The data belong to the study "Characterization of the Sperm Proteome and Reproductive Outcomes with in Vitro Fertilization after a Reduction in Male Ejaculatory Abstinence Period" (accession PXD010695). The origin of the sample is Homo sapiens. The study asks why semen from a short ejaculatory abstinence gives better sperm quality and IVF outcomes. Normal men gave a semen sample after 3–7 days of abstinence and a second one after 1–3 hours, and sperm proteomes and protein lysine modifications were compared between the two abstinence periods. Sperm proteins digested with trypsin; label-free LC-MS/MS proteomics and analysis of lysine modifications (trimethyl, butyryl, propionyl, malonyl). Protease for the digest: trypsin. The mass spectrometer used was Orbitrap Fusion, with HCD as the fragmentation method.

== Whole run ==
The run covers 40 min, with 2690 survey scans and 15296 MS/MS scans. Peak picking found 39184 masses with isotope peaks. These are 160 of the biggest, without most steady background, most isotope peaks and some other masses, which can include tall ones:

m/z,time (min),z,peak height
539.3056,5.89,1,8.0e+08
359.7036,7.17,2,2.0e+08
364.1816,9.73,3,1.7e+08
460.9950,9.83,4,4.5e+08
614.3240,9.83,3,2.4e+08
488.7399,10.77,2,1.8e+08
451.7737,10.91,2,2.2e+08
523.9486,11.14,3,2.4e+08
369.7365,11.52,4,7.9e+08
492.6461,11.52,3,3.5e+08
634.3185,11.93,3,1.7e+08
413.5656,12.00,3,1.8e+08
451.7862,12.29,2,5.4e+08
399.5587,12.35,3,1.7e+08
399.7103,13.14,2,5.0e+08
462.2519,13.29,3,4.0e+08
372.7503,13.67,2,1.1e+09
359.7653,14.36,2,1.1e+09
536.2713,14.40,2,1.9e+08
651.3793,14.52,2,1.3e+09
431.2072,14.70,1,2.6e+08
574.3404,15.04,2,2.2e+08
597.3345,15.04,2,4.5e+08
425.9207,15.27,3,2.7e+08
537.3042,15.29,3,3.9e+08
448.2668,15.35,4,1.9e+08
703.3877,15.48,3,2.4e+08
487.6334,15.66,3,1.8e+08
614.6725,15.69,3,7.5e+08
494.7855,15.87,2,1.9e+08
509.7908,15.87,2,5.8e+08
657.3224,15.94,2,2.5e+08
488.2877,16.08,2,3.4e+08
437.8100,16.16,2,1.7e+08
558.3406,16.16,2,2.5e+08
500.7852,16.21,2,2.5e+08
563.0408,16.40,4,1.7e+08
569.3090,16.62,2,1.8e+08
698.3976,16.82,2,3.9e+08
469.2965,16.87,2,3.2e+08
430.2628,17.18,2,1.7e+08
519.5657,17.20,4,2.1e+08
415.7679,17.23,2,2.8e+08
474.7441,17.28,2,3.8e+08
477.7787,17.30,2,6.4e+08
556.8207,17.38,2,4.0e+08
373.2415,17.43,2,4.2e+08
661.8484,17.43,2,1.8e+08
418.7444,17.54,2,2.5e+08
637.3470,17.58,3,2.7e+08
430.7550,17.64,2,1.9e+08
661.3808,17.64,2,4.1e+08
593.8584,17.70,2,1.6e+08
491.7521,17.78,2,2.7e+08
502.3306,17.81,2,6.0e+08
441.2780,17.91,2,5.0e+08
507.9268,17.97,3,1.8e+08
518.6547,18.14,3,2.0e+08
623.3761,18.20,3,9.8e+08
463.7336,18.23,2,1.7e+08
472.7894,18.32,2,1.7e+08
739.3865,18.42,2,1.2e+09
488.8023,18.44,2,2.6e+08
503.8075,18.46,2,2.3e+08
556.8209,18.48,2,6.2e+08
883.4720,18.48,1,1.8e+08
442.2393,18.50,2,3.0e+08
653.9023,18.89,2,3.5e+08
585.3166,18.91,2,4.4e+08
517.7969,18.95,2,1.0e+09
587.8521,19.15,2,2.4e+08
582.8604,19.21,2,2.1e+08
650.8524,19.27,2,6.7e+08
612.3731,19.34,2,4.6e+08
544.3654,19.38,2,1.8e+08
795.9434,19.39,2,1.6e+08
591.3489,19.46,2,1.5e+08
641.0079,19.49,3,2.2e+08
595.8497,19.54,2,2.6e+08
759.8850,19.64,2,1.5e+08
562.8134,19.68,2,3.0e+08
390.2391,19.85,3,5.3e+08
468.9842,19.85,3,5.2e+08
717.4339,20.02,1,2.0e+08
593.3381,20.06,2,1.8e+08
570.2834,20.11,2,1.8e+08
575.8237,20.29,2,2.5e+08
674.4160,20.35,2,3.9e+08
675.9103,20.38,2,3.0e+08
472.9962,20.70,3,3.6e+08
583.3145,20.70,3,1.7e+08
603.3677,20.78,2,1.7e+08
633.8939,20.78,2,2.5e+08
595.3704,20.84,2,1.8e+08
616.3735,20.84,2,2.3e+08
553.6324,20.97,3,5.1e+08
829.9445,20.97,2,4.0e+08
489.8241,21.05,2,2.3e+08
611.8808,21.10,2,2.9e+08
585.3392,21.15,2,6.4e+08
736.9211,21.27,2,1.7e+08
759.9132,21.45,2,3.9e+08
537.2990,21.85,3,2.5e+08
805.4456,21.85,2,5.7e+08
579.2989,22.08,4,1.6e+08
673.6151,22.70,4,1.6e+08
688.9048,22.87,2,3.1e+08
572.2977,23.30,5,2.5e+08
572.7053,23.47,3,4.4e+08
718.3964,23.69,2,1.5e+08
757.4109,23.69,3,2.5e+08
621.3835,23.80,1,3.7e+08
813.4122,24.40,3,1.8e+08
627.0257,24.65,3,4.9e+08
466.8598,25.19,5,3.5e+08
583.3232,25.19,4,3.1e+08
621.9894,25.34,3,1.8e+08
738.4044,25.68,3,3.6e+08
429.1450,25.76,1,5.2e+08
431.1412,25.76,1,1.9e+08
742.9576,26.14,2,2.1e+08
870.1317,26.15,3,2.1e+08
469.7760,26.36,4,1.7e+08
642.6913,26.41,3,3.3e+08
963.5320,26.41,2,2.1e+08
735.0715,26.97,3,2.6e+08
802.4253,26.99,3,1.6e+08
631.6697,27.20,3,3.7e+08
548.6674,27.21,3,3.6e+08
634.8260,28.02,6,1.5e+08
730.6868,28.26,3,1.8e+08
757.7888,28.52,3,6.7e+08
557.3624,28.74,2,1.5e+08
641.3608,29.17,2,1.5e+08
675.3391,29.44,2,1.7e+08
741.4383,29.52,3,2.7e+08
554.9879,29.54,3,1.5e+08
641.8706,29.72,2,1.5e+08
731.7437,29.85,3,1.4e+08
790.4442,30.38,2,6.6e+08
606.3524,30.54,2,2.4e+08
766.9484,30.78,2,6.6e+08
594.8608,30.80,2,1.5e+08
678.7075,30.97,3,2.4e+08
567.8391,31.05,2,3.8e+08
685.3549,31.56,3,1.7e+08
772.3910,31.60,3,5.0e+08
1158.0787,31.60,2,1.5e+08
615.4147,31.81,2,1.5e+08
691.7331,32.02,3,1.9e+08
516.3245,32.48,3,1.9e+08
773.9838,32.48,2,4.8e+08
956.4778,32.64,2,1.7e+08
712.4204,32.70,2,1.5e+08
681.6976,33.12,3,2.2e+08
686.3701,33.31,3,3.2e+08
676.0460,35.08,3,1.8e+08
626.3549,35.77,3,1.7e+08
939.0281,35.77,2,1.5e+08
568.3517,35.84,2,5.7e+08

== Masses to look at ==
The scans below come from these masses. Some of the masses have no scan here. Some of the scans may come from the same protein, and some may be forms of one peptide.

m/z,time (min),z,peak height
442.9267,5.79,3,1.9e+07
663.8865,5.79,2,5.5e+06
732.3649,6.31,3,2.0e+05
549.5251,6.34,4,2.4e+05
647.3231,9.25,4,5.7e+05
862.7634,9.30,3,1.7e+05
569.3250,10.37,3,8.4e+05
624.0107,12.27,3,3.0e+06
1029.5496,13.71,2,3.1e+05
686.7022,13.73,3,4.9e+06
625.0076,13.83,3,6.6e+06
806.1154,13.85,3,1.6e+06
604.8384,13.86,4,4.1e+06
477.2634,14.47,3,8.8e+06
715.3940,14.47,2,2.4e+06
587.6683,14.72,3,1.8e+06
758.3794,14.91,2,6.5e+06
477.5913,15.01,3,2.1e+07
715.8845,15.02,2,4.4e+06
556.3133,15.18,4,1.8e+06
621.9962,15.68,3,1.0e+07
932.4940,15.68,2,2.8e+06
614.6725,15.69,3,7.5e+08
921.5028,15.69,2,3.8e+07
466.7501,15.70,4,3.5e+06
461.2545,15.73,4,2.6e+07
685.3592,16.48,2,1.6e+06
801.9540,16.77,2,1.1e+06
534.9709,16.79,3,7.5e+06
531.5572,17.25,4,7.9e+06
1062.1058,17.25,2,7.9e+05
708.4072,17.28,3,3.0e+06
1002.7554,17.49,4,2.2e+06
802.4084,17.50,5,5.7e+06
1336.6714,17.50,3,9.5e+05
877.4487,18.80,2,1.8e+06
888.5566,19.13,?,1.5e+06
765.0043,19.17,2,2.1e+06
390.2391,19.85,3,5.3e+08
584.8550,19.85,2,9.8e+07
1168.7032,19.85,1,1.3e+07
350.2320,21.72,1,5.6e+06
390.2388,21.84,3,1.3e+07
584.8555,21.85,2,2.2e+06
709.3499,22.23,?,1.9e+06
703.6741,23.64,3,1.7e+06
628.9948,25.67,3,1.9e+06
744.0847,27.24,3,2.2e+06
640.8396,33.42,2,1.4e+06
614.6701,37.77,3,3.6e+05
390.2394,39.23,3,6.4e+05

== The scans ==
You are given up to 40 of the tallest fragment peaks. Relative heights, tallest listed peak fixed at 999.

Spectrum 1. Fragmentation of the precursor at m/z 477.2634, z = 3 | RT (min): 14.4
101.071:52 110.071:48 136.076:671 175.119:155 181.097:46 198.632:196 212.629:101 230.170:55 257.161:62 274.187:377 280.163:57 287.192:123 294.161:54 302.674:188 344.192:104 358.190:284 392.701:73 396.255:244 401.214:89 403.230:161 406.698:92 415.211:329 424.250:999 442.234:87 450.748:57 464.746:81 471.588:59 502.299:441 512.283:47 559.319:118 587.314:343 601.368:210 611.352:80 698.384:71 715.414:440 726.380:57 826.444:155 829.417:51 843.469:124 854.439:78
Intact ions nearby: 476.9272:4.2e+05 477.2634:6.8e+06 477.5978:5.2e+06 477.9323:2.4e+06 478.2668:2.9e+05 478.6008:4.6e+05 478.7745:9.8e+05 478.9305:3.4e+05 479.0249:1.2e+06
Possible peptides:
1) (tmt)-GHYQNVVEVR (very high)
From: Semenogelin-1 (SEMG1, P04279)
Annotation:
101.071	imm Q
110.071	imm H
136.076	imm Y
175.119	y1
212.629	b2++
230.170	intact tag
257.161	y2-NH3
274.187	y2
287.192	b1
294.161	b3++
358.190	b4++
396.255	a2
403.230	y3
406.698	b5-NH3++
415.211	b5++
424.250	b2
464.746	b6++
471.588	precursor-NH3+++
502.299	y4
559.319	a3
587.314	b3
601.368	y5
698.384	y6-NH3
715.414	y6
826.444	y7-NH3
829.417	b5
843.469	y7

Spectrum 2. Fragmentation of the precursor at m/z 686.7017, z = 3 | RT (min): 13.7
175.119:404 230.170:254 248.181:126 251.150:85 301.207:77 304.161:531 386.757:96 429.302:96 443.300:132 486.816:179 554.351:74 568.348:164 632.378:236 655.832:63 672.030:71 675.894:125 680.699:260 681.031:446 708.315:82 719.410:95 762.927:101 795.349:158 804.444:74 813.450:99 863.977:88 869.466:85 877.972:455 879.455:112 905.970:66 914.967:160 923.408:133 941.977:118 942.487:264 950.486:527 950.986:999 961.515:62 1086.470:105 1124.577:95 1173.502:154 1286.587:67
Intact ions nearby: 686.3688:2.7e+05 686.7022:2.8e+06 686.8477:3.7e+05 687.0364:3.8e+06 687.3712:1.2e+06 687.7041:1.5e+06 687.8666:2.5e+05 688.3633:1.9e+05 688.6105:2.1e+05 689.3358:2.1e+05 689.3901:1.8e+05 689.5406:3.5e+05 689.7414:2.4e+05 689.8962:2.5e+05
Possible peptides:
1) (tmt)-ANK(tmt)ISYQSSSTEER (very high)
From: Semenogelin-1 (SEMG1, P04279)
Annotation:
175.119	y1
230.170	intact tag
301.207	b1
304.161	y2
386.757	b3++
443.300	b4++
486.816	b5++
568.348	b6++
632.378	b7++
675.894	b8++
680.699	precursor-H2O+++
681.031	precursor-NH3+++
708.315	y6
719.410	b9++
762.927	b10++
795.349	y7
804.444	b11-H2O++
813.450	b11++
877.972	b12++
879.455	y13++
923.408	y8
942.487	b13++
1086.470	y9
1173.502	y10
1286.587	y11

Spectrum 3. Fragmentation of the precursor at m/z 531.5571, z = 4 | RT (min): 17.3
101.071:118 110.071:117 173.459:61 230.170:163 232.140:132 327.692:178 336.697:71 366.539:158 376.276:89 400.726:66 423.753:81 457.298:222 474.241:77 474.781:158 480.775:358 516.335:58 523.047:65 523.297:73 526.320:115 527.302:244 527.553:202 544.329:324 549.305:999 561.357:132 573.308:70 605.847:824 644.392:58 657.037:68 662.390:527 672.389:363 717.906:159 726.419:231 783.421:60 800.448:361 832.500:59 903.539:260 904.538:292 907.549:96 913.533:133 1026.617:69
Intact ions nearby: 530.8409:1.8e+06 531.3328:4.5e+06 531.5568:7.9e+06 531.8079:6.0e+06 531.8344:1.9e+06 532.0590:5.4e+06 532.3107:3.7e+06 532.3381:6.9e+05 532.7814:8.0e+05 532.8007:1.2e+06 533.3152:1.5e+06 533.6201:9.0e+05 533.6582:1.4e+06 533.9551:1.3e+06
Possible peptides:
1) (tmt)-LGGSQQLLHNK(tmt)QEGR (very high)
From: Semenogelin-1 (SEMG1, P04279)
Annotation:
101.071	imm Q
110.071	imm H
230.170	intact tag
232.140	y2
366.539	y7+++
423.753	y5++
457.298	b3
480.775	y6++
516.335	a4
526.320	b4-H2O
527.302	y11+++
544.329	b4
549.305	y7++
605.847	y8++
644.392	a5
662.390	y9++
672.389	b5
717.906	y10-NH3++
726.419	y10++
783.421	b6-NH3
800.448	b6
913.533	b7
1026.617	b8

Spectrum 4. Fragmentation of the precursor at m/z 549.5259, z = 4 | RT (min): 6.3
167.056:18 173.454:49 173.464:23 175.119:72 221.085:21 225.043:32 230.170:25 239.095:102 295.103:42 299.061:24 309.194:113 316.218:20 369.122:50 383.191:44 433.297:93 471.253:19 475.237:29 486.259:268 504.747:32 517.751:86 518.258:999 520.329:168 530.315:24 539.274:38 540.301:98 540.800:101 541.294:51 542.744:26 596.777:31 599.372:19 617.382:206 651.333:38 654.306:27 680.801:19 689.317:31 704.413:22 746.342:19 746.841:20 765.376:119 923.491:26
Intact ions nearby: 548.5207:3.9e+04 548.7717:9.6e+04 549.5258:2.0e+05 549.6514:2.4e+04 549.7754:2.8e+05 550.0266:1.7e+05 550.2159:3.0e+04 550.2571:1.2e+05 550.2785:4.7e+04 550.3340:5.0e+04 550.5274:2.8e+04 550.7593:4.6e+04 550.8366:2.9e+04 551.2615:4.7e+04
Possible peptides:
1) AHRGTQNPSQDQGNSPSGK(tmt) (very high)
From: Semenogelin-1 (SEMG1, P04279)
Annotation:
230.170	intact tag
309.194	y4++
383.191	b7++
433.297	y2
475.237	b9++
520.329	y3
596.777	b11++
599.372	y4-H2O
617.382	y4
651.333	b6
680.801	b13-NH3++
689.317	b13++
704.413	y5
746.342	b14++
746.841	b14++ iso1
765.376	b7

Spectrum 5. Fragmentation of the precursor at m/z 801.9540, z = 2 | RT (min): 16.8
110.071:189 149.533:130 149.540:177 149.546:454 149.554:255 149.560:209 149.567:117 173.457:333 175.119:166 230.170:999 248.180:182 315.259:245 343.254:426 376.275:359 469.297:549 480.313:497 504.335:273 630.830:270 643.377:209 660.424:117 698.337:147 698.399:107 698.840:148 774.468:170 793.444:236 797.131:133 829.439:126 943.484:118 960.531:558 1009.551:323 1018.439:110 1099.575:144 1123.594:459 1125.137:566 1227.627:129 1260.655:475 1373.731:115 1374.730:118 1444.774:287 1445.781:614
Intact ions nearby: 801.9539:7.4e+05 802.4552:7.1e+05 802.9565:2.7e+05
Possible peptides:
1) (tmt)-LHYGENGVQK(tmt) (very high)
From: Semenogelin-1 (SEMG1, P04279)
Annotation:
110.071	imm H
230.170	intact tag
315.259	a1
343.254	b1
376.275	y1
480.313	b2
504.335	y2
630.830	y9++
643.377	b3
660.424	y4
774.468	y5
793.444	precursor-NH3++
829.439	b5
943.484	b6
960.531	y7
1099.575	b8
1123.594	y8
1227.627	b9
1260.655	y9

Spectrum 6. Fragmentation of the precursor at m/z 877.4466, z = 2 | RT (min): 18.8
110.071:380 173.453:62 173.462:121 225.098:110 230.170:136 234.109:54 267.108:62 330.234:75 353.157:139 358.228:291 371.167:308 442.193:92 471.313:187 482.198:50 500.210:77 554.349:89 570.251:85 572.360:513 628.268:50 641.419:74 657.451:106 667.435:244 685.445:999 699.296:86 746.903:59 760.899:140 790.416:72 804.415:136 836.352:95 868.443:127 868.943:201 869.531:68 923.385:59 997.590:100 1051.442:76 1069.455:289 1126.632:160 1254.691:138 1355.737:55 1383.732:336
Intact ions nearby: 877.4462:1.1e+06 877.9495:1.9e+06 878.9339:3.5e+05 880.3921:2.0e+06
Possible peptides:
1) (tmt)-QITIPSQEQEHSQ (very high)
From: Semenogelin-1 (SEMG1, P04279)
Annotation:
110.071	imm H
225.098	int(HS)
230.170	intact tag
234.109	y2
267.108	int(EH)
330.234	a1
353.157	y3-H2O
358.228	b1
371.167	y3
442.193	int(PSQE)
471.313	b2
482.198	y4-H2O
500.210	y4
554.349	b3-H2O
570.251	int(PSQEQ)
572.360	b3
628.268	y5
657.451	a4
667.435	b4-H2O
685.445	b4
699.296	int(PSQEQE)
760.899	b11++
804.415	b12++
868.443	precursor-H2O++
868.943	precursor-NH3++
869.531	b6
997.590	b7
1051.442	y9-H2O
1069.455	y9
1126.632	b8
1254.691	b9
1355.737	a10
1383.732	b10

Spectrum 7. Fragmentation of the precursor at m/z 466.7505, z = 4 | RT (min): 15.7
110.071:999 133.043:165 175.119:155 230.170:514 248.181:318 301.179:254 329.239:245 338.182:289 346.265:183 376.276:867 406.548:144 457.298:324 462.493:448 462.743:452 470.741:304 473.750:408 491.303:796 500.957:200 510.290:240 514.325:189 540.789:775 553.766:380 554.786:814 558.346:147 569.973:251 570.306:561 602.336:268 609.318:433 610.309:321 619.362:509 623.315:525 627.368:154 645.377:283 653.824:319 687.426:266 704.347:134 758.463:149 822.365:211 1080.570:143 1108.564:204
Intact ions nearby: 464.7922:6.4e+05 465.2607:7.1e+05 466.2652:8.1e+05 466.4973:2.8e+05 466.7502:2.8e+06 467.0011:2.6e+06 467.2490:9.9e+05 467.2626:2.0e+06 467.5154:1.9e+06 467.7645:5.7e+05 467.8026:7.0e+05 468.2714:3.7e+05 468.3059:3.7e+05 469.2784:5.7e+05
Possible peptides: unassigned

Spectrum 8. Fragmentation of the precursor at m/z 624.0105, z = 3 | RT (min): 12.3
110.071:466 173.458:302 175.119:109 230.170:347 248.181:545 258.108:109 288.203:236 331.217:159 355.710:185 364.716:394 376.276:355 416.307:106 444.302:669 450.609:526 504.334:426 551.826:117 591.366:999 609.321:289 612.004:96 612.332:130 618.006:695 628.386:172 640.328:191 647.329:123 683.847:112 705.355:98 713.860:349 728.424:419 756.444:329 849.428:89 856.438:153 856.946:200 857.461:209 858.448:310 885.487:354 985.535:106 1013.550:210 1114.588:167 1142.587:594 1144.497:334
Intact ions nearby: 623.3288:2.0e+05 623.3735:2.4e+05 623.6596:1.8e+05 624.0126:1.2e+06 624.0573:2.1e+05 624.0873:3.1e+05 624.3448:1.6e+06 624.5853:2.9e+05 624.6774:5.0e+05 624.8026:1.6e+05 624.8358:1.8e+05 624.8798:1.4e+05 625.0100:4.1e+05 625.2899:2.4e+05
Possible peptides:
1) (tmt)-TIPSQEQEHSQK(tmt) (very high)
From: Semenogelin-1 (SEMG1, P04279)
Annotation:
110.071	imm H
230.170	intact tag
258.108	int(QE)
331.217	b1
355.710	y4-H2O++
364.716	y4++
376.276	y1
416.307	a2
444.302	b2
504.334	y2
591.366	y3
618.006	precursor-H2O+++
628.386	b4
640.328	b9++
683.847	b10++
713.860	y10++
728.424	y4
756.444	b5
857.461	y5
885.487	b6
985.535	y6
1013.550	b7
1114.588	a8
1142.587	b8

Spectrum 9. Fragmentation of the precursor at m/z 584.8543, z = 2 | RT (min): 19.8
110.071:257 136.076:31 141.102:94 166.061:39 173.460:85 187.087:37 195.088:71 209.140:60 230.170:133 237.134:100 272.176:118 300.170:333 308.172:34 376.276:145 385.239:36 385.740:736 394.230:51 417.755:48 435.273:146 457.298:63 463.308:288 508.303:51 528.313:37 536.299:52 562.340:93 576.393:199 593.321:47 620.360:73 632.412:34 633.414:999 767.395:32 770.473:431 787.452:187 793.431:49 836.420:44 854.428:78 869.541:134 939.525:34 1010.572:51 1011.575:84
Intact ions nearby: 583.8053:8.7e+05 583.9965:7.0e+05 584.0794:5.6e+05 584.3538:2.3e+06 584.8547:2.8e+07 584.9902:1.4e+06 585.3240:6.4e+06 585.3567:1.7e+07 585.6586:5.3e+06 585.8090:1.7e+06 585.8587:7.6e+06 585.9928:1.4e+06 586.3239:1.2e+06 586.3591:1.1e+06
Possible peptides:
1) LWVHGLSK(tmt) (very high)
From: Semenogelin-1 (SEMG1, P04279) (or a close relative)
Annotation:
110.071	imm H
195.088	int(HG)
209.140	int(VH-CO)
230.170	intact tag
237.134	int(VH)
272.176	a2
300.170	b2
308.172	int(HGL)
376.276	y1
385.740	y5++
435.273	y6++
463.308	y2
508.303	a4
528.313	y7++
536.299	b4
576.393	y3
593.321	b5
633.414	y4
770.473	y5
793.431	b7
869.541	y6

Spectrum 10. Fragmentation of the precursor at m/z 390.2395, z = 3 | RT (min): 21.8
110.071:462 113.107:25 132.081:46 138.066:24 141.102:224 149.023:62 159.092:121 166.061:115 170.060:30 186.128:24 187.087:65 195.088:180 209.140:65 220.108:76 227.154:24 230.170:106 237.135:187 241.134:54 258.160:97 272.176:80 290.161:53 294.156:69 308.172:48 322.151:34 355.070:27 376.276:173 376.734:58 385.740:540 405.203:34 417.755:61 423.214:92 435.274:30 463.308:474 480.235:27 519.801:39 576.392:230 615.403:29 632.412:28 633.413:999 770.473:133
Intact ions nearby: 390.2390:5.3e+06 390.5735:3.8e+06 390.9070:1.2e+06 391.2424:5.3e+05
The same neutral mass as scan 9, at another charge, but 2 min later. Shared peaks include scan 9's y1, y2, y3, y4, y5, y5++ and y6++.
Possible peptides:
1) LWVHGLSK(tmt) (very high)
From: Semenogelin-1 (SEMG1, P04279) (or a close relative)
Annotation:
110.071	imm H
159.092	imm W
195.088	int(HG)
209.140	int(VH-CO)
230.170	intact tag
237.135	int(VH)
272.176	a2
294.156	int(VHG)
308.172	int(HGL)
376.276	y1
376.734	y5-H2O++
385.740	y5++
423.214	int(WVH)
435.274	y6++
463.308	y2
480.235	int(WVHG)
519.801	y7-NH3++
576.392	y3
615.403	y4-H2O
633.413	y4
770.473	y5

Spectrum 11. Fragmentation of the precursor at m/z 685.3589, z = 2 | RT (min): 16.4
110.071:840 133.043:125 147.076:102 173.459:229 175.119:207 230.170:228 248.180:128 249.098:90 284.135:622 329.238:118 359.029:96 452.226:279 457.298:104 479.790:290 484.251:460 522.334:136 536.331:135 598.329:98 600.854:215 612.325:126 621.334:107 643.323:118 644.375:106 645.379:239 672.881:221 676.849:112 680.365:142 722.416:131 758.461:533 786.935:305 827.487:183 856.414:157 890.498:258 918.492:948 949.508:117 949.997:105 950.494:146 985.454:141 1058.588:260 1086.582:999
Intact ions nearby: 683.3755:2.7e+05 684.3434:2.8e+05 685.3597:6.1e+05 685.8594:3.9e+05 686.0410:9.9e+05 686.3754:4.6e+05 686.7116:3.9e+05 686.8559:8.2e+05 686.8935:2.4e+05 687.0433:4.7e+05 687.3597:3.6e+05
Possible peptides:
1) (tmt)-VQTSLC(cam)PAHQ (very high)
From: Semenogelin-1 (SEMG1, P04279)
Annotation:
110.071	imm H
133.043	imm C(cam)
147.076	y1
230.170	intact tag
284.135	y2
329.238	b1
452.226	y4
457.298	b2
612.325	b9++
645.379	b4
676.849	precursor-NH3++
758.461	b5
890.498	a6
918.492	b6
1058.588	a8
1086.582	b8

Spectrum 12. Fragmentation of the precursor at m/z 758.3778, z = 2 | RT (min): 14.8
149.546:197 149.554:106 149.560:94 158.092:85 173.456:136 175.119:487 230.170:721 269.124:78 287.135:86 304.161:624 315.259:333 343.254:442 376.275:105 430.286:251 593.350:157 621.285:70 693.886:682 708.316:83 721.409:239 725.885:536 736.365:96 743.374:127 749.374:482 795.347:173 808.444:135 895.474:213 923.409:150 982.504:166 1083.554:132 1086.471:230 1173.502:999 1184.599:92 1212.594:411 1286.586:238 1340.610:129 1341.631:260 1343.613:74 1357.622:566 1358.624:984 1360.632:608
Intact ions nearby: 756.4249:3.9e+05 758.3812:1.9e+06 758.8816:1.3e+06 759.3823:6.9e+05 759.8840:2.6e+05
Relative to scan 2, this peptide measures about 542.34 Da lighter. Recurring here: that scan's y1, y2, y6, y7, y8, y9 and y10.
Possible peptides:
1) (tmt)-ISYQSSSTEER (very high)
From: Semenogelin-1 (SEMG1, P04279) (or a close relative)
Annotation:
158.092	y1-NH3
175.119	y1
230.170	intact tag
287.135	y2-NH3
304.161	y2
315.259	a1
343.254	b1
430.286	b2
593.350	b3
621.285	y5
708.316	y6
721.409	b4
749.374	precursor-H2O++
795.347	y7
808.444	b5
895.474	b6
923.409	y8
982.504	b7
1083.554	b8
1086.471	y9
1173.502	y10
1184.599	a9
1212.594	b9
1341.631	b10

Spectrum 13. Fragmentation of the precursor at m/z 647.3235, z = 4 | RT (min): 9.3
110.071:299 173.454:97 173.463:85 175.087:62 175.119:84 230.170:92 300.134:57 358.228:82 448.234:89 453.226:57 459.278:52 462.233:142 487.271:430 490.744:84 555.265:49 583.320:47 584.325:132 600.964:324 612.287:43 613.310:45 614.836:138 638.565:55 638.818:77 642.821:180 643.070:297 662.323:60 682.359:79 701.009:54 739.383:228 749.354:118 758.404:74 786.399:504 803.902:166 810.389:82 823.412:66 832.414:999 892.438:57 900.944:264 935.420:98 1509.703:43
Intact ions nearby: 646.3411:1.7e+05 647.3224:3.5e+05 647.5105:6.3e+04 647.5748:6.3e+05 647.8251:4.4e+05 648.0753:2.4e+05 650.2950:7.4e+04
Possible peptides:
1) (tmt)-QEPW(ox)HGENAK(tmt)GESGQSTNR (high)
From: Semenogelin-1 (SEMG1, P04279)
Annotation:
110.071	imm H
175.119	y1
230.170	intact tag
300.134	int(PW(ox))
358.228	b1
453.226	b5-H2O++
459.278	a2
462.233	b5++
487.271	b2
490.744	b6++
555.265	b7++
584.325	b3
600.964	y15+++
612.287	b8++
613.310	b12+++
642.821	precursor-H2O++++
643.070	precursor-NH3++++
662.323	y6
682.359	y11++
739.383	y12++
749.354	y7
758.404	a4
786.399	b4
803.902	y13++
823.412	y14-H2O++
832.414	y14++
892.438	y15-NH3++
900.944	y15++
935.420	y9

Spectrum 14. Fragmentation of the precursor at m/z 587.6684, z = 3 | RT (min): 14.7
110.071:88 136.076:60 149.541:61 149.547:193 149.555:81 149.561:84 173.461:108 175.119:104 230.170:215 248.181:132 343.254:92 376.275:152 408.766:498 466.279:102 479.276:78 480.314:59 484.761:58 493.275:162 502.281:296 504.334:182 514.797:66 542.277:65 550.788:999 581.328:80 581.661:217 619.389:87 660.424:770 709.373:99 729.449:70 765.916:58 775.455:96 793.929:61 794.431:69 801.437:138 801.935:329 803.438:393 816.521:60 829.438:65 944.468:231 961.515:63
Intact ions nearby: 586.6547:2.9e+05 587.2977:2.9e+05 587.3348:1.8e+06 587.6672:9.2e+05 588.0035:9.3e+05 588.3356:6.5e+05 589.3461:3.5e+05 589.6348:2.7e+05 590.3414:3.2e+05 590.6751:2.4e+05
Possible peptides:
1) (tmt)-RLHYGEN(deam)GVQK(tmt) with an M+1 precursor (very low)
From: Semenogelin-1 (SEMG1, P04279), if the peptide is right
Annotation:
110.071	imm H
136.076	imm Y
230.170	intact tag
376.275	y1
484.761	b6-NH3++
493.275	b6++
504.334	y2
542.277	b7-NH3++
550.788	b7++
581.328	precursor-H2O+++
581.661	precursor-NH3+++
619.389	b3-NH3
660.424	y4
775.455	y5
961.515	y7

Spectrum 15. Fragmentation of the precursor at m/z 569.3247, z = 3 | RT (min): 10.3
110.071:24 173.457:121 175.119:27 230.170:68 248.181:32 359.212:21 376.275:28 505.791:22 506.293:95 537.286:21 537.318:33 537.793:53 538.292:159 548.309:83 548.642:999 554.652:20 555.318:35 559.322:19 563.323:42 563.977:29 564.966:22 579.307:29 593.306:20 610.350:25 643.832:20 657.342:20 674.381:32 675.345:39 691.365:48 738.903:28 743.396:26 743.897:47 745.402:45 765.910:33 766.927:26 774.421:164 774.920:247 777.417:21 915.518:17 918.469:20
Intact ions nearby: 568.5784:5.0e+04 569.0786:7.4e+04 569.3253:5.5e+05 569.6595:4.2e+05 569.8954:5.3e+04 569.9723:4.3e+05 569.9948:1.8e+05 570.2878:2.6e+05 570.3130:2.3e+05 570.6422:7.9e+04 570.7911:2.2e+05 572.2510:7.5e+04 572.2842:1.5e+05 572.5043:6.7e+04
Possible peptides:
1) (tmt)-EQTSVSGAQK(tmt)GR (high)
From: Semenogelin-1 (SEMG1, P04279)
Annotation:
175.119	y1
230.170	intact tag
359.212	b1
563.323	precursor-H2O+++
610.350	y10++
657.342	b4-H2O
674.381	y11++
675.345	b4
774.421	b5
915.518	y7-NH3
918.469	b7

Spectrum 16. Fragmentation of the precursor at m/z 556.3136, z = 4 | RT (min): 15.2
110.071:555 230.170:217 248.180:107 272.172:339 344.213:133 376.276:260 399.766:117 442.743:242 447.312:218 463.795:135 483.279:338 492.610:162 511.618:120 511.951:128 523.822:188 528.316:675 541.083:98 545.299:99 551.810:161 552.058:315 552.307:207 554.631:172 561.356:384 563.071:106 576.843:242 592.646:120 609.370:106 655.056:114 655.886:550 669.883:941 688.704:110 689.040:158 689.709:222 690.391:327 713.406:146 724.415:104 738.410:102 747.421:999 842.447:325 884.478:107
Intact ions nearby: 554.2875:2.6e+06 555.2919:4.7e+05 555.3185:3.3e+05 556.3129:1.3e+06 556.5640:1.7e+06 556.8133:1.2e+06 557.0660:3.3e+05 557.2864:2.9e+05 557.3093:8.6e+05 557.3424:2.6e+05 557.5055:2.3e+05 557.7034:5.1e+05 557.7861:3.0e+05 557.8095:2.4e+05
Possible peptides:
1) (tmt)-NPK(tmt)QEPWHGENAK(tmt) (very high)
From: Semenogelin-1 (SEMG1, P04279)
Annotation:
110.071	imm H
230.170	intact tag
344.213	b1
376.276	y1
399.766	b3++
442.743	y6++
447.312	y2
463.795	b4++
492.610	b8+++
511.618	b9+++
511.951	b9+++ iso1
528.316	b5++
551.810	precursor-H2O++++
552.058	precursor-NH3++++
552.307	precursor-NH3++++ iso1
554.631	b10+++
561.356	y3
576.843	b6++
592.646	b11+++
669.883	b7++
738.410	b8++
747.421	y5
884.478	y6

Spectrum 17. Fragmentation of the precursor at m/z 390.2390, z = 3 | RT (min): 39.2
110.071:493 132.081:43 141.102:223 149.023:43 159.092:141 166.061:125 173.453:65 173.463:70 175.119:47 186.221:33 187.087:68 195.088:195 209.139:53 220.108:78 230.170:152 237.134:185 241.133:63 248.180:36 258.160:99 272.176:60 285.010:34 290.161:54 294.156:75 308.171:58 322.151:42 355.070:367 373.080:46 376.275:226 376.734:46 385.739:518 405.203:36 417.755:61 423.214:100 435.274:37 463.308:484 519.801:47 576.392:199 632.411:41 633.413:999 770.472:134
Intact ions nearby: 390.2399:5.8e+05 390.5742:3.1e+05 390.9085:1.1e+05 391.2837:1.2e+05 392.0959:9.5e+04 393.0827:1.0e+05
The same neutral mass as scan 9, at another charge, but 19 min later. The peaks in common include scan 9's y1, y2, y3, y4, y5, y5++ and y6++.
Possible peptides:
1) LWVHGLSK(tmt) (very high)
From: Semenogelin-1 (SEMG1, P04279) (or a close relative)
Annotation:
110.071	imm H
159.092	imm W
195.088	int(HG)
209.139	int(VH-CO)
230.170	intact tag
237.134	int(VH)
272.176	a2
294.156	int(VHG)
308.171	int(HGL)
376.275	y1
376.734	y5-H2O++
385.739	y5++
423.214	int(WVH)
435.274	y6++
463.308	y2
519.801	y7-NH3++
576.392	y3
633.413	y4
770.472	y5

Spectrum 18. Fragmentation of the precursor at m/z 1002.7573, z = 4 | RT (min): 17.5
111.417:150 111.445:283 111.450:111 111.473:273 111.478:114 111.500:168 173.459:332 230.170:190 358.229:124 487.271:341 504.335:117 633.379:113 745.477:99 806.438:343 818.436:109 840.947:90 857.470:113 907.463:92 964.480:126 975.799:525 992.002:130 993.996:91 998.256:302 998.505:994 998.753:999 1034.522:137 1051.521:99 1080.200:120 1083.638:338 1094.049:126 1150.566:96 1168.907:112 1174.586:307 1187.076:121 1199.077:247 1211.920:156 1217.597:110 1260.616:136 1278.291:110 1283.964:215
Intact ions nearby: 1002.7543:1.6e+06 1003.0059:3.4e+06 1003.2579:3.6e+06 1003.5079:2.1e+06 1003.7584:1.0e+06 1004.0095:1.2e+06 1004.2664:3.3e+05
Possible peptides:
1) (tmt)-QEPWHGENAK(tmt)GESGQSTN(deam)REQDLLSHEQK(tmt) (high)
From: Semenogelin-1 (SEMG1, P04279)
Annotation:
230.170	intact tag
358.229	b1
487.271	b2
504.335	y2
633.379	y3
806.438	y11++
818.436	b10++
857.470	y5
907.463	b5
964.480	b6
975.799	b22+++
998.256	precursor-H2O++++
998.505	precursor-NH3++++
998.753	precursor-NH3++++ iso1
1034.522	y24+++
1080.200	b25+++
1083.638	y7
1094.049	y17++
1168.907	b27+++
1174.586	y27+++
1187.076	y19++
1199.077	b18++
1217.597	y28+++

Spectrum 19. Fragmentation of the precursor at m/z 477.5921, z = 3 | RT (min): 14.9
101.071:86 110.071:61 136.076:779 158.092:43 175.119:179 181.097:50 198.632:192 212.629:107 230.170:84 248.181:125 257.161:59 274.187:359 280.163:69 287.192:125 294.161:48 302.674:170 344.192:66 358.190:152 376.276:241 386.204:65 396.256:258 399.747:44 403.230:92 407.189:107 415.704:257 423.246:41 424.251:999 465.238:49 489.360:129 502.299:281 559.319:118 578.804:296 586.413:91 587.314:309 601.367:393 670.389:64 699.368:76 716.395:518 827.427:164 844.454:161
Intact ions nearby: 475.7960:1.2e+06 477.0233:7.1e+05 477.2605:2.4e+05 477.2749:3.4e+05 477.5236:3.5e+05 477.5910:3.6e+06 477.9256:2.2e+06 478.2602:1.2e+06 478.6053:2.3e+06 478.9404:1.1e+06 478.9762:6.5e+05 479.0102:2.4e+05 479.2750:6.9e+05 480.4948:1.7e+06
Relative to scan 1, this peptide measures about 0.99 Da heavier. Shared peaks include scan 1's b3, b3++, b4++, y1, y2, y3, y4 and y5. Shifted by that mass, divided by the ion's charge: that scan's b5++ to 415.704, b6++ to 465.238, y6 to 716.395, y7 to 844.454.
Possible peptides:
1) (tmt)-GHYQN(deam)VVEVR (very high)
From: Semenogelin-1 (SEMG1, P04279)
Annotation:
101.071	imm Q
110.071	imm H
136.076	imm Y
158.092	y1-NH3
175.119	y1
212.629	b2++
230.170	intact tag
257.161	y2-NH3
274.187	y2
287.192	b1
294.161	b3++
358.190	b4++
386.204	y3-NH3
396.256	a2
403.230	y3
407.189	b5-NH3++
415.704	b5++
424.251	b2
465.238	b6++
502.299	y4
559.319	a3
587.314	b3
601.367	y5
699.368	y6-NH3
716.395	y6
827.427	y7-NH3
844.454	y7

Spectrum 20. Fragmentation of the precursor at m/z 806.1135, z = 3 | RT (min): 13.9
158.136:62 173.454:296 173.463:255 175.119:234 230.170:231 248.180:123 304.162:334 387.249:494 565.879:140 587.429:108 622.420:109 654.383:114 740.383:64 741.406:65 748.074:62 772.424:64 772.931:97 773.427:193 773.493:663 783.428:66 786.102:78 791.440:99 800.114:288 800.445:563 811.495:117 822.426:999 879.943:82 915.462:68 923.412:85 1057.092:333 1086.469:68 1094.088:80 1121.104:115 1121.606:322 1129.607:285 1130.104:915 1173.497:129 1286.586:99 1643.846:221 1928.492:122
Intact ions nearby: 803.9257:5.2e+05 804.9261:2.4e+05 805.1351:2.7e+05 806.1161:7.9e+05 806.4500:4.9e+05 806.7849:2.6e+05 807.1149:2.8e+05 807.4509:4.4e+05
Against scan 2, the neutral mass is about 358.24 Da heavier. Shared peaks include that scan's y1, y2, y8, y9, y10 and y11. Shifted by that mass, divided by the ion's charge: scan 2's b3++ to 565.879 (b4++ here), b4++ to 622.420 (b5++ here), b7++ to 811.495 (b8++ here), b12++ to 1057.092 (b13++ here), b13++ to 1121.606 (b14++ here).
Possible peptides:
1) (tmt)-K(tmt)AN(deam)K(tmt)ISYQSSSTEER (very high)
From: Semenogelin-1 (SEMG1, P04279)
Annotation:
175.119	y1
230.170	intact tag
304.162	y2
387.249	b3++
565.879	b4++
587.429	b1
622.420	b5++
773.493	b3
800.114	precursor-H2O+++
800.445	precursor-NH3+++
811.495	b8++
822.426	y12++
879.943	y13++
915.462	y14++
923.412	y8
1057.092	b13++
1086.469	y9
1121.606	b14++
1173.497	y10
1286.586	y11
1643.846	y12

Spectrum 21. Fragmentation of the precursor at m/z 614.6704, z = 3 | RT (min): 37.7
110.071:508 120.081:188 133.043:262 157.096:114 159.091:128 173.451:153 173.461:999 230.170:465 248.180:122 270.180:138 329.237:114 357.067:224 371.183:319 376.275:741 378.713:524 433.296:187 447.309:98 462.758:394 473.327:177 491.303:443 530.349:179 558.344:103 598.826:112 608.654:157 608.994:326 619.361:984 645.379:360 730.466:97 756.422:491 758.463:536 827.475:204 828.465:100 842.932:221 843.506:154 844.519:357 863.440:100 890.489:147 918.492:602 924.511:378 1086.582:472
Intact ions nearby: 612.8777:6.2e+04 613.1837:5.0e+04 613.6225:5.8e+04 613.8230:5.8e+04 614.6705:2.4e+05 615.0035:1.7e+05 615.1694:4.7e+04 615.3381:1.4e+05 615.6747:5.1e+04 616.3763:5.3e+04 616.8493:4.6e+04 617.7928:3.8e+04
Against scan 11, this peptide measures about 472.29 Da heavier. Recurring here: scan 11's b1, b4, b5, b6 and b8. Moved by the same mass: scan 11's y1 to 619.361 (y3 here), y2 to 756.422 (y4 here), y4 to 924.511 (y6 here).
Possible peptides:
1) (tmt)-VQTSLC(cam)PAHQDK(tmt) (very high)
From: Semenogelin-1 (SEMG1, P04279)
Annotation:
110.071	imm H
133.043	imm C(cam)
230.170	intact tag
329.237	b1
376.275	y1
378.713	y4++
462.758	y6++
491.303	y2
530.349	a3
558.344	b3
608.994	precursor-NH3+++
619.361	y3
645.379	b4
730.466	a5
756.422	y4
758.463	b5
918.492	b6
924.511	y6
1086.582	b8

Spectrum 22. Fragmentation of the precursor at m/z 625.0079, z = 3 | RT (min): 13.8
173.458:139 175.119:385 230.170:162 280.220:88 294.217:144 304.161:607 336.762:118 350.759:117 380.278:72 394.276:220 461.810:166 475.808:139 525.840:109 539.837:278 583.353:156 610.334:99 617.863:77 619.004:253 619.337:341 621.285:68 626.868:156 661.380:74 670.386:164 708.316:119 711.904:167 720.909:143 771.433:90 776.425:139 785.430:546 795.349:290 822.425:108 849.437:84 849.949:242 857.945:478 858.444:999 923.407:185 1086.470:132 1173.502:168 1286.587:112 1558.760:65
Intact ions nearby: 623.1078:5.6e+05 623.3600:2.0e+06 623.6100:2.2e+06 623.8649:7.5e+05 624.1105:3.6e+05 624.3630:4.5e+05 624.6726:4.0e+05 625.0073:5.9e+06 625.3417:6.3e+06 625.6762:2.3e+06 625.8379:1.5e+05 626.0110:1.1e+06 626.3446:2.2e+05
Against scan 2, this peptide measures about 185.08 Da lighter. Shared peaks include that scan's y1, y2, y6, y7, y8, y9, y10 and y11. Shifted by that mass, divided by the ion's charge: scan 2's b3++ to 294.217 (b1++ here), b4++ to 350.759 (b2++ here), b5++ to 394.276 (b3++ here), b6++ to 475.808 (b4++ here), b7++ to 539.837 (b5++ here).
Possible peptides:
1) (tmt)-K(tmt)ISYQSSSTEER (very high)
From: Semenogelin-1 (SEMG1, P04279) (or a close relative)
Annotation:
175.119	y1
230.170	intact tag
294.217	b1++
304.161	y2
350.759	b2++
394.276	b3++
475.808	b4++
539.837	b5++
583.353	b6++
617.863	b7-H2O++
619.004	precursor-H2O+++
619.337	precursor-NH3+++
621.285	y5
626.868	b7++
661.380	b8-H2O++
670.386	b8++
708.316	y6
711.904	b9-H2O++
720.909	b9++
776.425	b10-H2O++
785.430	b10++
795.349	y7
849.949	b11++
923.407	y8
1086.470	y9
1173.502	y10
1286.587	y11

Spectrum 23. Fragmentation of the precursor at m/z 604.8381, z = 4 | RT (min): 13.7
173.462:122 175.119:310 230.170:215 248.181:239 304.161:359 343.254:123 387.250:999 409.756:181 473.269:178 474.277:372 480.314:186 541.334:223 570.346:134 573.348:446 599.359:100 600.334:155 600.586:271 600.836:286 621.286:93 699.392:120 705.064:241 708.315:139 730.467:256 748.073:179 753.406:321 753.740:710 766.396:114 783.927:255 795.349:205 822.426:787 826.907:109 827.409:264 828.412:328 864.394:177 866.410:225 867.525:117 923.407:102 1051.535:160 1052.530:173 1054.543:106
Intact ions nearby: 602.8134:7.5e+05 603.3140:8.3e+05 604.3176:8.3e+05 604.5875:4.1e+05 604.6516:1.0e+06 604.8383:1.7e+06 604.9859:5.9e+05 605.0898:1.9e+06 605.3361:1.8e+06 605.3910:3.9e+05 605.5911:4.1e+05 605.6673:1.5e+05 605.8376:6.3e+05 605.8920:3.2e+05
The same neutral mass as scan 20, at another charge and at about the same time. Shared peaks include scan 20's b3++, y1, y2, y8 and y12++.
Possible peptides:
1) (tmt)-K(tmt)AN(deam)K(tmt)ISYQSSSTEER (very high)
From: Semenogelin-1 (SEMG1, P04279)
Annotation:
175.119	y1
230.170	intact tag
304.161	y2
387.250	b3++
541.334	b8+++
570.346	b9+++
599.359	b10+++
600.334	precursor-H2O++++
600.586	precursor-NH3++++
600.836	precursor-NH3++++ iso1
621.286	y5
705.064	b13+++
708.315	y6
748.073	b14+++
795.349	y7
822.426	y12++
923.407	y8

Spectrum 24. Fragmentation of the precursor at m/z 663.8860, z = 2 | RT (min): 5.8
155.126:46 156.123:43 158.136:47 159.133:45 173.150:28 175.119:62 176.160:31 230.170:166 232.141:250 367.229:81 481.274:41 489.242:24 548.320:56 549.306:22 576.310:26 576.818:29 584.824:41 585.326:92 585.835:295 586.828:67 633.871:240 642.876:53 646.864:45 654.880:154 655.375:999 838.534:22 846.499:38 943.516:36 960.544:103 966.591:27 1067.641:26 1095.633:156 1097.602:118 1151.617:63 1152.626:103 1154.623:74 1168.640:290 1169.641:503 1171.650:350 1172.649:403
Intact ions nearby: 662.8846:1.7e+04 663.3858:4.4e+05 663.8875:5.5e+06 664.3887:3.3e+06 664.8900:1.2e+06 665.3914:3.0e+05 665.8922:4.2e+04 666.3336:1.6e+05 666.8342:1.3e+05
Possible peptides:
1) (tmt)-HNK(tmt)QEGR (very high)
From: Semenogelin-1 (SEMG1, P04279)
Annotation:
175.119	y1
230.170	intact tag
232.141	y2
367.229	b1
481.274	b2
489.242	y4
548.320	b5++
654.880	precursor-H2O++
655.375	precursor-NH3++
838.534	b3
846.499	y5
943.516	y6-NH3
960.544	y6
966.591	b4
1067.641	a5
1095.633	b5

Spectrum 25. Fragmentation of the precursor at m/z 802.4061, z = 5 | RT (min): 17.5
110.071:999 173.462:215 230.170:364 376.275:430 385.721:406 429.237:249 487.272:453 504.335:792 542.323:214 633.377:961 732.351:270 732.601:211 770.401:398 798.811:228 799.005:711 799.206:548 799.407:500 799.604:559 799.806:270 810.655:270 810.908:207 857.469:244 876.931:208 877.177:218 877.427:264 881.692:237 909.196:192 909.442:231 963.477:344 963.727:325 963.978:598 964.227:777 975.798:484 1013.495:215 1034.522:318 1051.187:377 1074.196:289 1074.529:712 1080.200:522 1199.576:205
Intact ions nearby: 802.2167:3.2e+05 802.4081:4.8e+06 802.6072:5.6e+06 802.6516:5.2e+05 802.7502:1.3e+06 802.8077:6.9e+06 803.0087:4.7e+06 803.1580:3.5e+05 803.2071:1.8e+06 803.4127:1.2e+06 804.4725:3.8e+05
Possible peptides:
1) (tmt)-QEPWHGEN(deam)AK(tmt)GESGQSTNREQDLLSHEQK(tmt) (very low)
2) (tmt)-QEPWHGENAK(tmt)GESGQSTN(deam)REQDLLSHEQK(tmt) (very low)
3) (tmt)-QEPWHGENAK(tmt)GESGQSTNREQ(deam)DLLSHEQK(tmt) (very low)
4) (tmt)-QEPWHGENAK(tmt)GESGQ(deam)STNREQDLLSHEQK(tmt) (very low)
The fragments leave the site open.
From: Semenogelin-1 (SEMG1, P04279), if the peptide is right
Annotation for the first candidate:
110.071	imm H
230.170	intact tag
376.275	y1
385.721	y4++
429.237	y5++
487.272	b2
504.335	y2
542.323	y7++
633.377	y3
770.401	b4
798.811	precursor-H2O^5
799.005	precursor-NH3^5
799.206	precursor-NH3^5 iso1
799.407	precursor-NH3^5 iso2
799.604	precursor-NH3^5 iso3
857.469	y5
975.798	b22+++
1013.495	b23+++
1034.522	y24+++
1051.187	b24+++
1080.200	b25+++

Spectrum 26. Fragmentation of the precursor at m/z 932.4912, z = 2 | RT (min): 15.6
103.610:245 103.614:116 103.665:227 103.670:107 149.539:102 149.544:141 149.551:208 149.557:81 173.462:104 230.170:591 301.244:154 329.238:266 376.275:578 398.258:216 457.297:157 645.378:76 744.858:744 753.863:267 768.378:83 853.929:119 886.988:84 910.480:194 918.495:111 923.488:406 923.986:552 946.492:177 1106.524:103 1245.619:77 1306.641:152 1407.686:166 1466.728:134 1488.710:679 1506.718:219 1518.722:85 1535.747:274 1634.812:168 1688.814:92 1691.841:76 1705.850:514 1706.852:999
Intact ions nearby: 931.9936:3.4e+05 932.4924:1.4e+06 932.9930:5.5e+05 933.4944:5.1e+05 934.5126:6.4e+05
Compared with scan 21, this peptide measures about 21.98 Da heavier. Shared peaks include that scan's b1, b4, b6 and y1. Moved by the same mass: that scan's y6 to 946.492.
Possible peptides:
1) (tmt)-VQTSLC(cam)PAHQDK(tmt) with a sodium ion in place of a proton (+21.982 Da) (unlocalised) (high)
From: Semenogelin-1 (SEMG1, P04279)
Annotation:
230.170	intact tag
301.244	a1
329.238	b1
376.275	y1
457.297	b2
645.378	b4
744.858	b11++
768.378	y11++
918.495	b6
923.488	precursor-H2O++
923.986	precursor-NH3++
946.492	y6
1106.524	y7
1306.641	y9
1407.686	y10
1488.710	b11
1518.722	y11-NH3
1535.747	y11

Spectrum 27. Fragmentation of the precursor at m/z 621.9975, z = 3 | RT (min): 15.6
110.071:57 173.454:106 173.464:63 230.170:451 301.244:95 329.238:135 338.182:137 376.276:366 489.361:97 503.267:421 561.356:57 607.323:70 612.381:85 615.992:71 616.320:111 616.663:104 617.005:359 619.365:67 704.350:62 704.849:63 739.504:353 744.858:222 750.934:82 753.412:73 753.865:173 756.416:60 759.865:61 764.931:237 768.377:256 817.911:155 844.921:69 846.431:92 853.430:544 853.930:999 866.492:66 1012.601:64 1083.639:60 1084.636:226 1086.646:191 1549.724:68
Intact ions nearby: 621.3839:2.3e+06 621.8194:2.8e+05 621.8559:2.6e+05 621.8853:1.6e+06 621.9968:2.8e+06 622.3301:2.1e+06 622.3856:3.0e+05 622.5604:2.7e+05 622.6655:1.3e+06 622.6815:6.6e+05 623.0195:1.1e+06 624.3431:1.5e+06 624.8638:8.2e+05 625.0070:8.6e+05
Possible peptides: unknown

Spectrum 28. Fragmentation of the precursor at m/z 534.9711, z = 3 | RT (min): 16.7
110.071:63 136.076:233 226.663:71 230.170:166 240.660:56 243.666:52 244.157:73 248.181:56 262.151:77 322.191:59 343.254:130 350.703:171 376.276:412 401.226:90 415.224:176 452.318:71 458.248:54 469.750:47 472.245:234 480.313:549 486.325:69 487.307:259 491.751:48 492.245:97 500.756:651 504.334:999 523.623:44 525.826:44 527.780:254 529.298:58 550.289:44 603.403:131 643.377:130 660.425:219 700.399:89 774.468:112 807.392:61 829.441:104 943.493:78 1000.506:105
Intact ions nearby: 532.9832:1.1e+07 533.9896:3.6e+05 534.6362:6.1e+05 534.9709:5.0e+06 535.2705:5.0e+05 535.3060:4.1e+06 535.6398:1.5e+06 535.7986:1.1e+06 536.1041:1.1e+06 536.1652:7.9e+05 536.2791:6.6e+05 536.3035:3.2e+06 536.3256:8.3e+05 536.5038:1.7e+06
The same neutral mass as scan 5, in a different charge state and at about the same time. Recurring here: scan 5's b2, b3, b5, b6, y1, y2, y4 and y5.
Possible peptides:
1) (tmt)-LHYGENGVQK(tmt) (very high)
From: Semenogelin-1 (SEMG1, P04279)
Annotation:
110.071	imm H
136.076	imm Y
230.170	intact tag
240.660	b2++
244.157	y2-NH3++
322.191	b3++
343.254	b1
350.703	b4++
376.276	y1
415.224	b5++
452.318	a2
472.245	b6++
480.313	b2
486.325	y2-H2O
487.307	y2-NH3
491.751	b7-H2O++
492.245	b7-NH3++
500.756	b7++
504.334	y2
529.298	precursor-NH3+++
550.289	b8++
603.403	y3
643.377	b3
660.425	y4
700.399	b4
774.468	y5
829.441	b5
943.493	b6
1000.506	b7

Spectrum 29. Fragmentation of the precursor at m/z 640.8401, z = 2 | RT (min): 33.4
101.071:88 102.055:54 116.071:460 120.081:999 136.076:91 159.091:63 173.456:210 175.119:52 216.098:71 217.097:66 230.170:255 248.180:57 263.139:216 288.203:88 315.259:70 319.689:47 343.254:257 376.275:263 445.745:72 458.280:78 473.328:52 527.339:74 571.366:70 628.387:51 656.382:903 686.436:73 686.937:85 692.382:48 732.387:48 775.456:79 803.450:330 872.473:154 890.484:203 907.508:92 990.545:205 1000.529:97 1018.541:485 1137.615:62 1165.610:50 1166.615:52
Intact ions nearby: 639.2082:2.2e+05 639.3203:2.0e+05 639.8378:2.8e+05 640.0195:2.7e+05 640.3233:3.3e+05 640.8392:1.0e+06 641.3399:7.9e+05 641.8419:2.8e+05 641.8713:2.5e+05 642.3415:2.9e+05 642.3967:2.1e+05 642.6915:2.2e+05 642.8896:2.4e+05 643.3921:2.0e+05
Possible peptides:
1) (tmt)-LPSEFSQFP (very high)
From: Semenogelin-1 (SEMG1, P04279)
Annotation:
101.071	imm Q
102.055	imm E
116.071	y1
120.081	imm F
216.098	int(SQ)
230.170	intact tag
263.139	y2
315.259	a1
343.254	b1
527.339	b3
628.387	a4
656.382	b4
775.456	a5
803.450	b5
872.473	b6-H2O
890.484	b6
990.545	a7
1000.529	b7-H2O
1018.541	b7
1137.615	a8
1165.610	b8
1166.615	b8 iso1

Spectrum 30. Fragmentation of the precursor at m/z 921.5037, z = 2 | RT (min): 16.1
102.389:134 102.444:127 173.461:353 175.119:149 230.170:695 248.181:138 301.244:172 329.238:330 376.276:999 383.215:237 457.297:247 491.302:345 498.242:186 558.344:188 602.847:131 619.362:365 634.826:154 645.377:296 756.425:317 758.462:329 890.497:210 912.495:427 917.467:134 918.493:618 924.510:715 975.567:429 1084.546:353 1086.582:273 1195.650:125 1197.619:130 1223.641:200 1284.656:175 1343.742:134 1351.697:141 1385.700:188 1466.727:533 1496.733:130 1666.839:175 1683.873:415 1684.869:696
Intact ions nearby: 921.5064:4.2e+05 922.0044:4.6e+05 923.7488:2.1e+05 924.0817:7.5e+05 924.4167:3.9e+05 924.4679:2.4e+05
The same neutral mass as scan 21, in a different charge state, but 22 min earlier. The peaks in common include scan 21's b5, b6, b8, y1, y2, y3, y4 and y6.
Possible peptides:
1) (tmt)-VQTSLC(cam)PAHQDK(tmt) (very high)
From: Semenogelin-1 (SEMG1, P04279)
Annotation:
230.170	intact tag
301.244	a1
329.238	b1
376.276	y1
457.297	b2
491.302	y2
558.344	b3
619.362	y3
645.377	b4
756.425	y4
758.462	b5
890.497	a6
912.495	precursor-H2O++
918.493	b6
924.510	y6
1084.546	y7
1086.582	b8
1195.650	a9
1197.619	y8
1223.641	b9
1284.656	y9
1351.697	b10
1385.700	y10
1466.727	b11
1496.733	y11-NH3

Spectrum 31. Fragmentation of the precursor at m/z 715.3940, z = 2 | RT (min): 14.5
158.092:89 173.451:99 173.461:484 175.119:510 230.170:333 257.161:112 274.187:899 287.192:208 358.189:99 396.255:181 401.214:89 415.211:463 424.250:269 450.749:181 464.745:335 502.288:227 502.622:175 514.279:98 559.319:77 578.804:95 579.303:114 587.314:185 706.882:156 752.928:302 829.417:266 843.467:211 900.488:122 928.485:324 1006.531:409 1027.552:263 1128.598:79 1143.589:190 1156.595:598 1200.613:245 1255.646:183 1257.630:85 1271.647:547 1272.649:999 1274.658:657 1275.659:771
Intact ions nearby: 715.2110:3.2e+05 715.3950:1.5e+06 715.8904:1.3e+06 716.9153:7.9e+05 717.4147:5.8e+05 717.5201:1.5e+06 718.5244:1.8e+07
The same neutral mass as scan 1, in a different charge state and at about the same time. The peaks in common include that scan's b2, b3, b5, b5++, b6++, y1, y2 and y7.
Possible peptides:
1) (tmt)-GHYQNVVEVR (very high)
From: Semenogelin-1 (SEMG1, P04279)
Annotation:
158.092	y1-NH3
175.119	y1
230.170	intact tag
257.161	y2-NH3
274.187	y2
287.192	b1
396.255	a2
415.211	b5++
424.250	b2
464.745	b6++
514.279	b7++
559.319	a3
578.804	b8++
579.303	b8++ iso1
587.314	b3
706.882	precursor-NH3++
829.417	b5
843.467	y7
900.488	a6
928.485	b6
1006.531	y8
1027.552	b7
1128.598	a8
1143.589	y9
1156.595	b8

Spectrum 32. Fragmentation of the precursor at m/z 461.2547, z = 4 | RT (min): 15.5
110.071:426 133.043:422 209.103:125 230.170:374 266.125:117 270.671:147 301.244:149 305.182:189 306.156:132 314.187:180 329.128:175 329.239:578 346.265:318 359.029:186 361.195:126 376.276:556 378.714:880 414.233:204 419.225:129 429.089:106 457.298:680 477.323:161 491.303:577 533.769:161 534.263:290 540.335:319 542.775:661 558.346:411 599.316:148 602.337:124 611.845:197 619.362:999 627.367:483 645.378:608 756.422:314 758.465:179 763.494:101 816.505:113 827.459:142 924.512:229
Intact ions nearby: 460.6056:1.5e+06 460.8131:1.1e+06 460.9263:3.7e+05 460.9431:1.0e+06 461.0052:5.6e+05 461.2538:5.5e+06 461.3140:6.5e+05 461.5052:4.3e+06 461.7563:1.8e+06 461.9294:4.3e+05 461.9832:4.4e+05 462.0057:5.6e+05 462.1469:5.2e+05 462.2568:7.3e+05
The same neutral mass as scan 21, at another charge, but 22 min earlier. The peaks in common include scan 21's b4, b5, y1, y2, y3, y4, y4++ and y6.
Possible peptides:
1) (tmt)-VQTSLC(cam)PAHQDK(tmt) (very high)
From: Semenogelin-1 (SEMG1, P04279)
Annotation:
110.071	imm H
133.043	imm C(cam)
209.103	int(AH)
230.170	intact tag
266.125	int(HQ)
301.244	a1
306.156	int(PAH)
329.128	int(C(cam)PA)
329.239	b1
376.276	y1
378.714	y4++
414.233	y5++
457.298	b2
491.303	y2
533.769	y7-H2O++
534.263	y7-NH3++
540.335	b3-H2O
542.775	y7++
558.346	b3
599.316	y8++
602.337	y3-NH3
619.362	y3
627.367	b4-H2O
645.378	b4
756.422	y4
758.465	b5
827.459	y5
924.512	y6

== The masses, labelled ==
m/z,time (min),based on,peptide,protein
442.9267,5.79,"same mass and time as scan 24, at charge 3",(tmt)-HNK(tmt)QEGR,SEMG1
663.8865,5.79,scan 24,(tmt)-HNK(tmt)QEGR,SEMG1
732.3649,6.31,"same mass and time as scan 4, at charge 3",AHRGTQNPSQDQGNSPSGK(tmt),SEMG1
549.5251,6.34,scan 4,AHRGTQNPSQDQGNSPSGK(tmt),SEMG1
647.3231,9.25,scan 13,(tmt)-QEPW(ox)HGENAK(tmt)GESGQSTNR,SEMG1
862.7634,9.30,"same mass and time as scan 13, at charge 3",(tmt)-QEPW(ox)HGENAK(tmt)GESGQSTNR,SEMG1
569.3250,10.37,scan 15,(tmt)-EQTSVSGAQK(tmt)GR,SEMG1
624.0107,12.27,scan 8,(tmt)-TIPSQEQEHSQK(tmt),SEMG1
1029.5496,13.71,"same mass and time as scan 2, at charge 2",(tmt)-ANK(tmt)ISYQSSSTEER,SEMG1
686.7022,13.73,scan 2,(tmt)-ANK(tmt)ISYQSSSTEER,SEMG1
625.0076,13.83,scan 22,(tmt)-K(tmt)ISYQSSSTEER,SEMG1 (or a close relative)
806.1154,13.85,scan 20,(tmt)-K(tmt)AN(deam)K(tmt)ISYQSSSTEER,SEMG1
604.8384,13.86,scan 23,(tmt)-K(tmt)AN(deam)K(tmt)ISYQSSSTEER,SEMG1
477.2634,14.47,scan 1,(tmt)-GHYQNVVEVR,SEMG1
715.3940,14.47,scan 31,(tmt)-GHYQNVVEVR,SEMG1
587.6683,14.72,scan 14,(tmt)-RLHYGEN(deam)GVQK(tmt) with an M+1 precursor (only a guess),"SEMG1, if the peptide is right"
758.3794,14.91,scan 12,(tmt)-ISYQSSSTEER,SEMG1 (or a close relative)
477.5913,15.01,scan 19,(tmt)-GHYQN(deam)VVEVR,SEMG1
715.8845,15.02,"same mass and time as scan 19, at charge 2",(tmt)-GHYQN(deam)VVEVR,SEMG1
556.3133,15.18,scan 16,(tmt)-NPK(tmt)QEPWHGENAK(tmt),SEMG1
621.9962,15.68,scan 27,unassigned,-
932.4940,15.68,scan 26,"(tmt)-VQTSLC(cam)PAHQDK(tmt) plus a sodium ion in place of a proton (+21.982 Da), site not determined",SEMG1
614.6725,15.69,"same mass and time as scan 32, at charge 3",(tmt)-VQTSLC(cam)PAHQDK(tmt),SEMG1
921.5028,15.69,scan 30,(tmt)-VQTSLC(cam)PAHQDK(tmt),SEMG1
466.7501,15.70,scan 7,unassigned,-
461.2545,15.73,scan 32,(tmt)-VQTSLC(cam)PAHQDK(tmt),SEMG1
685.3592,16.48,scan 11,(tmt)-VQTSLC(cam)PAHQ,SEMG1
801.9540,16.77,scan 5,(tmt)-LHYGENGVQK(tmt),SEMG1
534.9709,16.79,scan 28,(tmt)-LHYGENGVQK(tmt),SEMG1
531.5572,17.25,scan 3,(tmt)-LGGSQQLLHNK(tmt)QEGR,SEMG1
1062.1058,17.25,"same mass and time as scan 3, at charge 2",(tmt)-LGGSQQLLHNK(tmt)QEGR,SEMG1
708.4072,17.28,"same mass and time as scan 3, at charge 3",(tmt)-LGGSQQLLHNK(tmt)QEGR,SEMG1
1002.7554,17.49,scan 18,(tmt)-QEPWHGENAK(tmt)GESGQSTN(deam)REQDLLSHEQK(tmt),SEMG1
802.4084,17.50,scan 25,(tmt)-QEPWHGEN(deam)AK(tmt)GESGQSTNREQDLLSHEQK(tmt) (only a guess),"SEMG1, if the peptide is right"
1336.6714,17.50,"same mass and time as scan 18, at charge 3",(tmt)-QEPWHGENAK(tmt)GESGQSTN(deam)REQDLLSHEQK(tmt),SEMG1
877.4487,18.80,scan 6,(tmt)-QITIPSQEQEHSQ,SEMG1
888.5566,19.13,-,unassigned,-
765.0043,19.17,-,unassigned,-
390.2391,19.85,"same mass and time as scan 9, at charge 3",LWVHGLSK(tmt),SEMG1 (or a close relative)
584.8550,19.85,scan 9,LWVHGLSK(tmt),SEMG1 (or a close relative)
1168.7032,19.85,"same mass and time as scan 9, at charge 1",LWVHGLSK(tmt),SEMG1 (or a close relative)
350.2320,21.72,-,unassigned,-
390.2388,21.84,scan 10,LWVHGLSK(tmt),SEMG1 (or a close relative)
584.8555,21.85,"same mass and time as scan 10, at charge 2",LWVHGLSK(tmt),SEMG1 (or a close relative)
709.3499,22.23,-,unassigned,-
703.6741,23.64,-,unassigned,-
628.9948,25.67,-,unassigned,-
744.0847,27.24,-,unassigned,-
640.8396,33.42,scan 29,(tmt)-LPSEFSQFP,SEMG1
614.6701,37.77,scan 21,(tmt)-VQTSLC(cam)PAHQDK(tmt),SEMG1
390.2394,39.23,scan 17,LWVHGLSK(tmt),SEMG1 (or a close relative)

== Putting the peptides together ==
- Scans 1, 2, 3, 4, 5, 6, 8, 9, 10, 11, 12, 13, 15, 16, 17, 18, 19, 20, 21, 22, 23, 24, 26, 28, 29, 30, 31 and 32: 19 peptides of Semenogelin-1 (SEMG1, P04279). These scans cover residues 32-40, 100-114, 135-153, 166-185, 218-227, 234-245, 282-296, 298-307, 329-342 and 392-423 of its 462 residues. 3 of the peptides could also come from a close relative. Scans 14 and 25 may belong here too.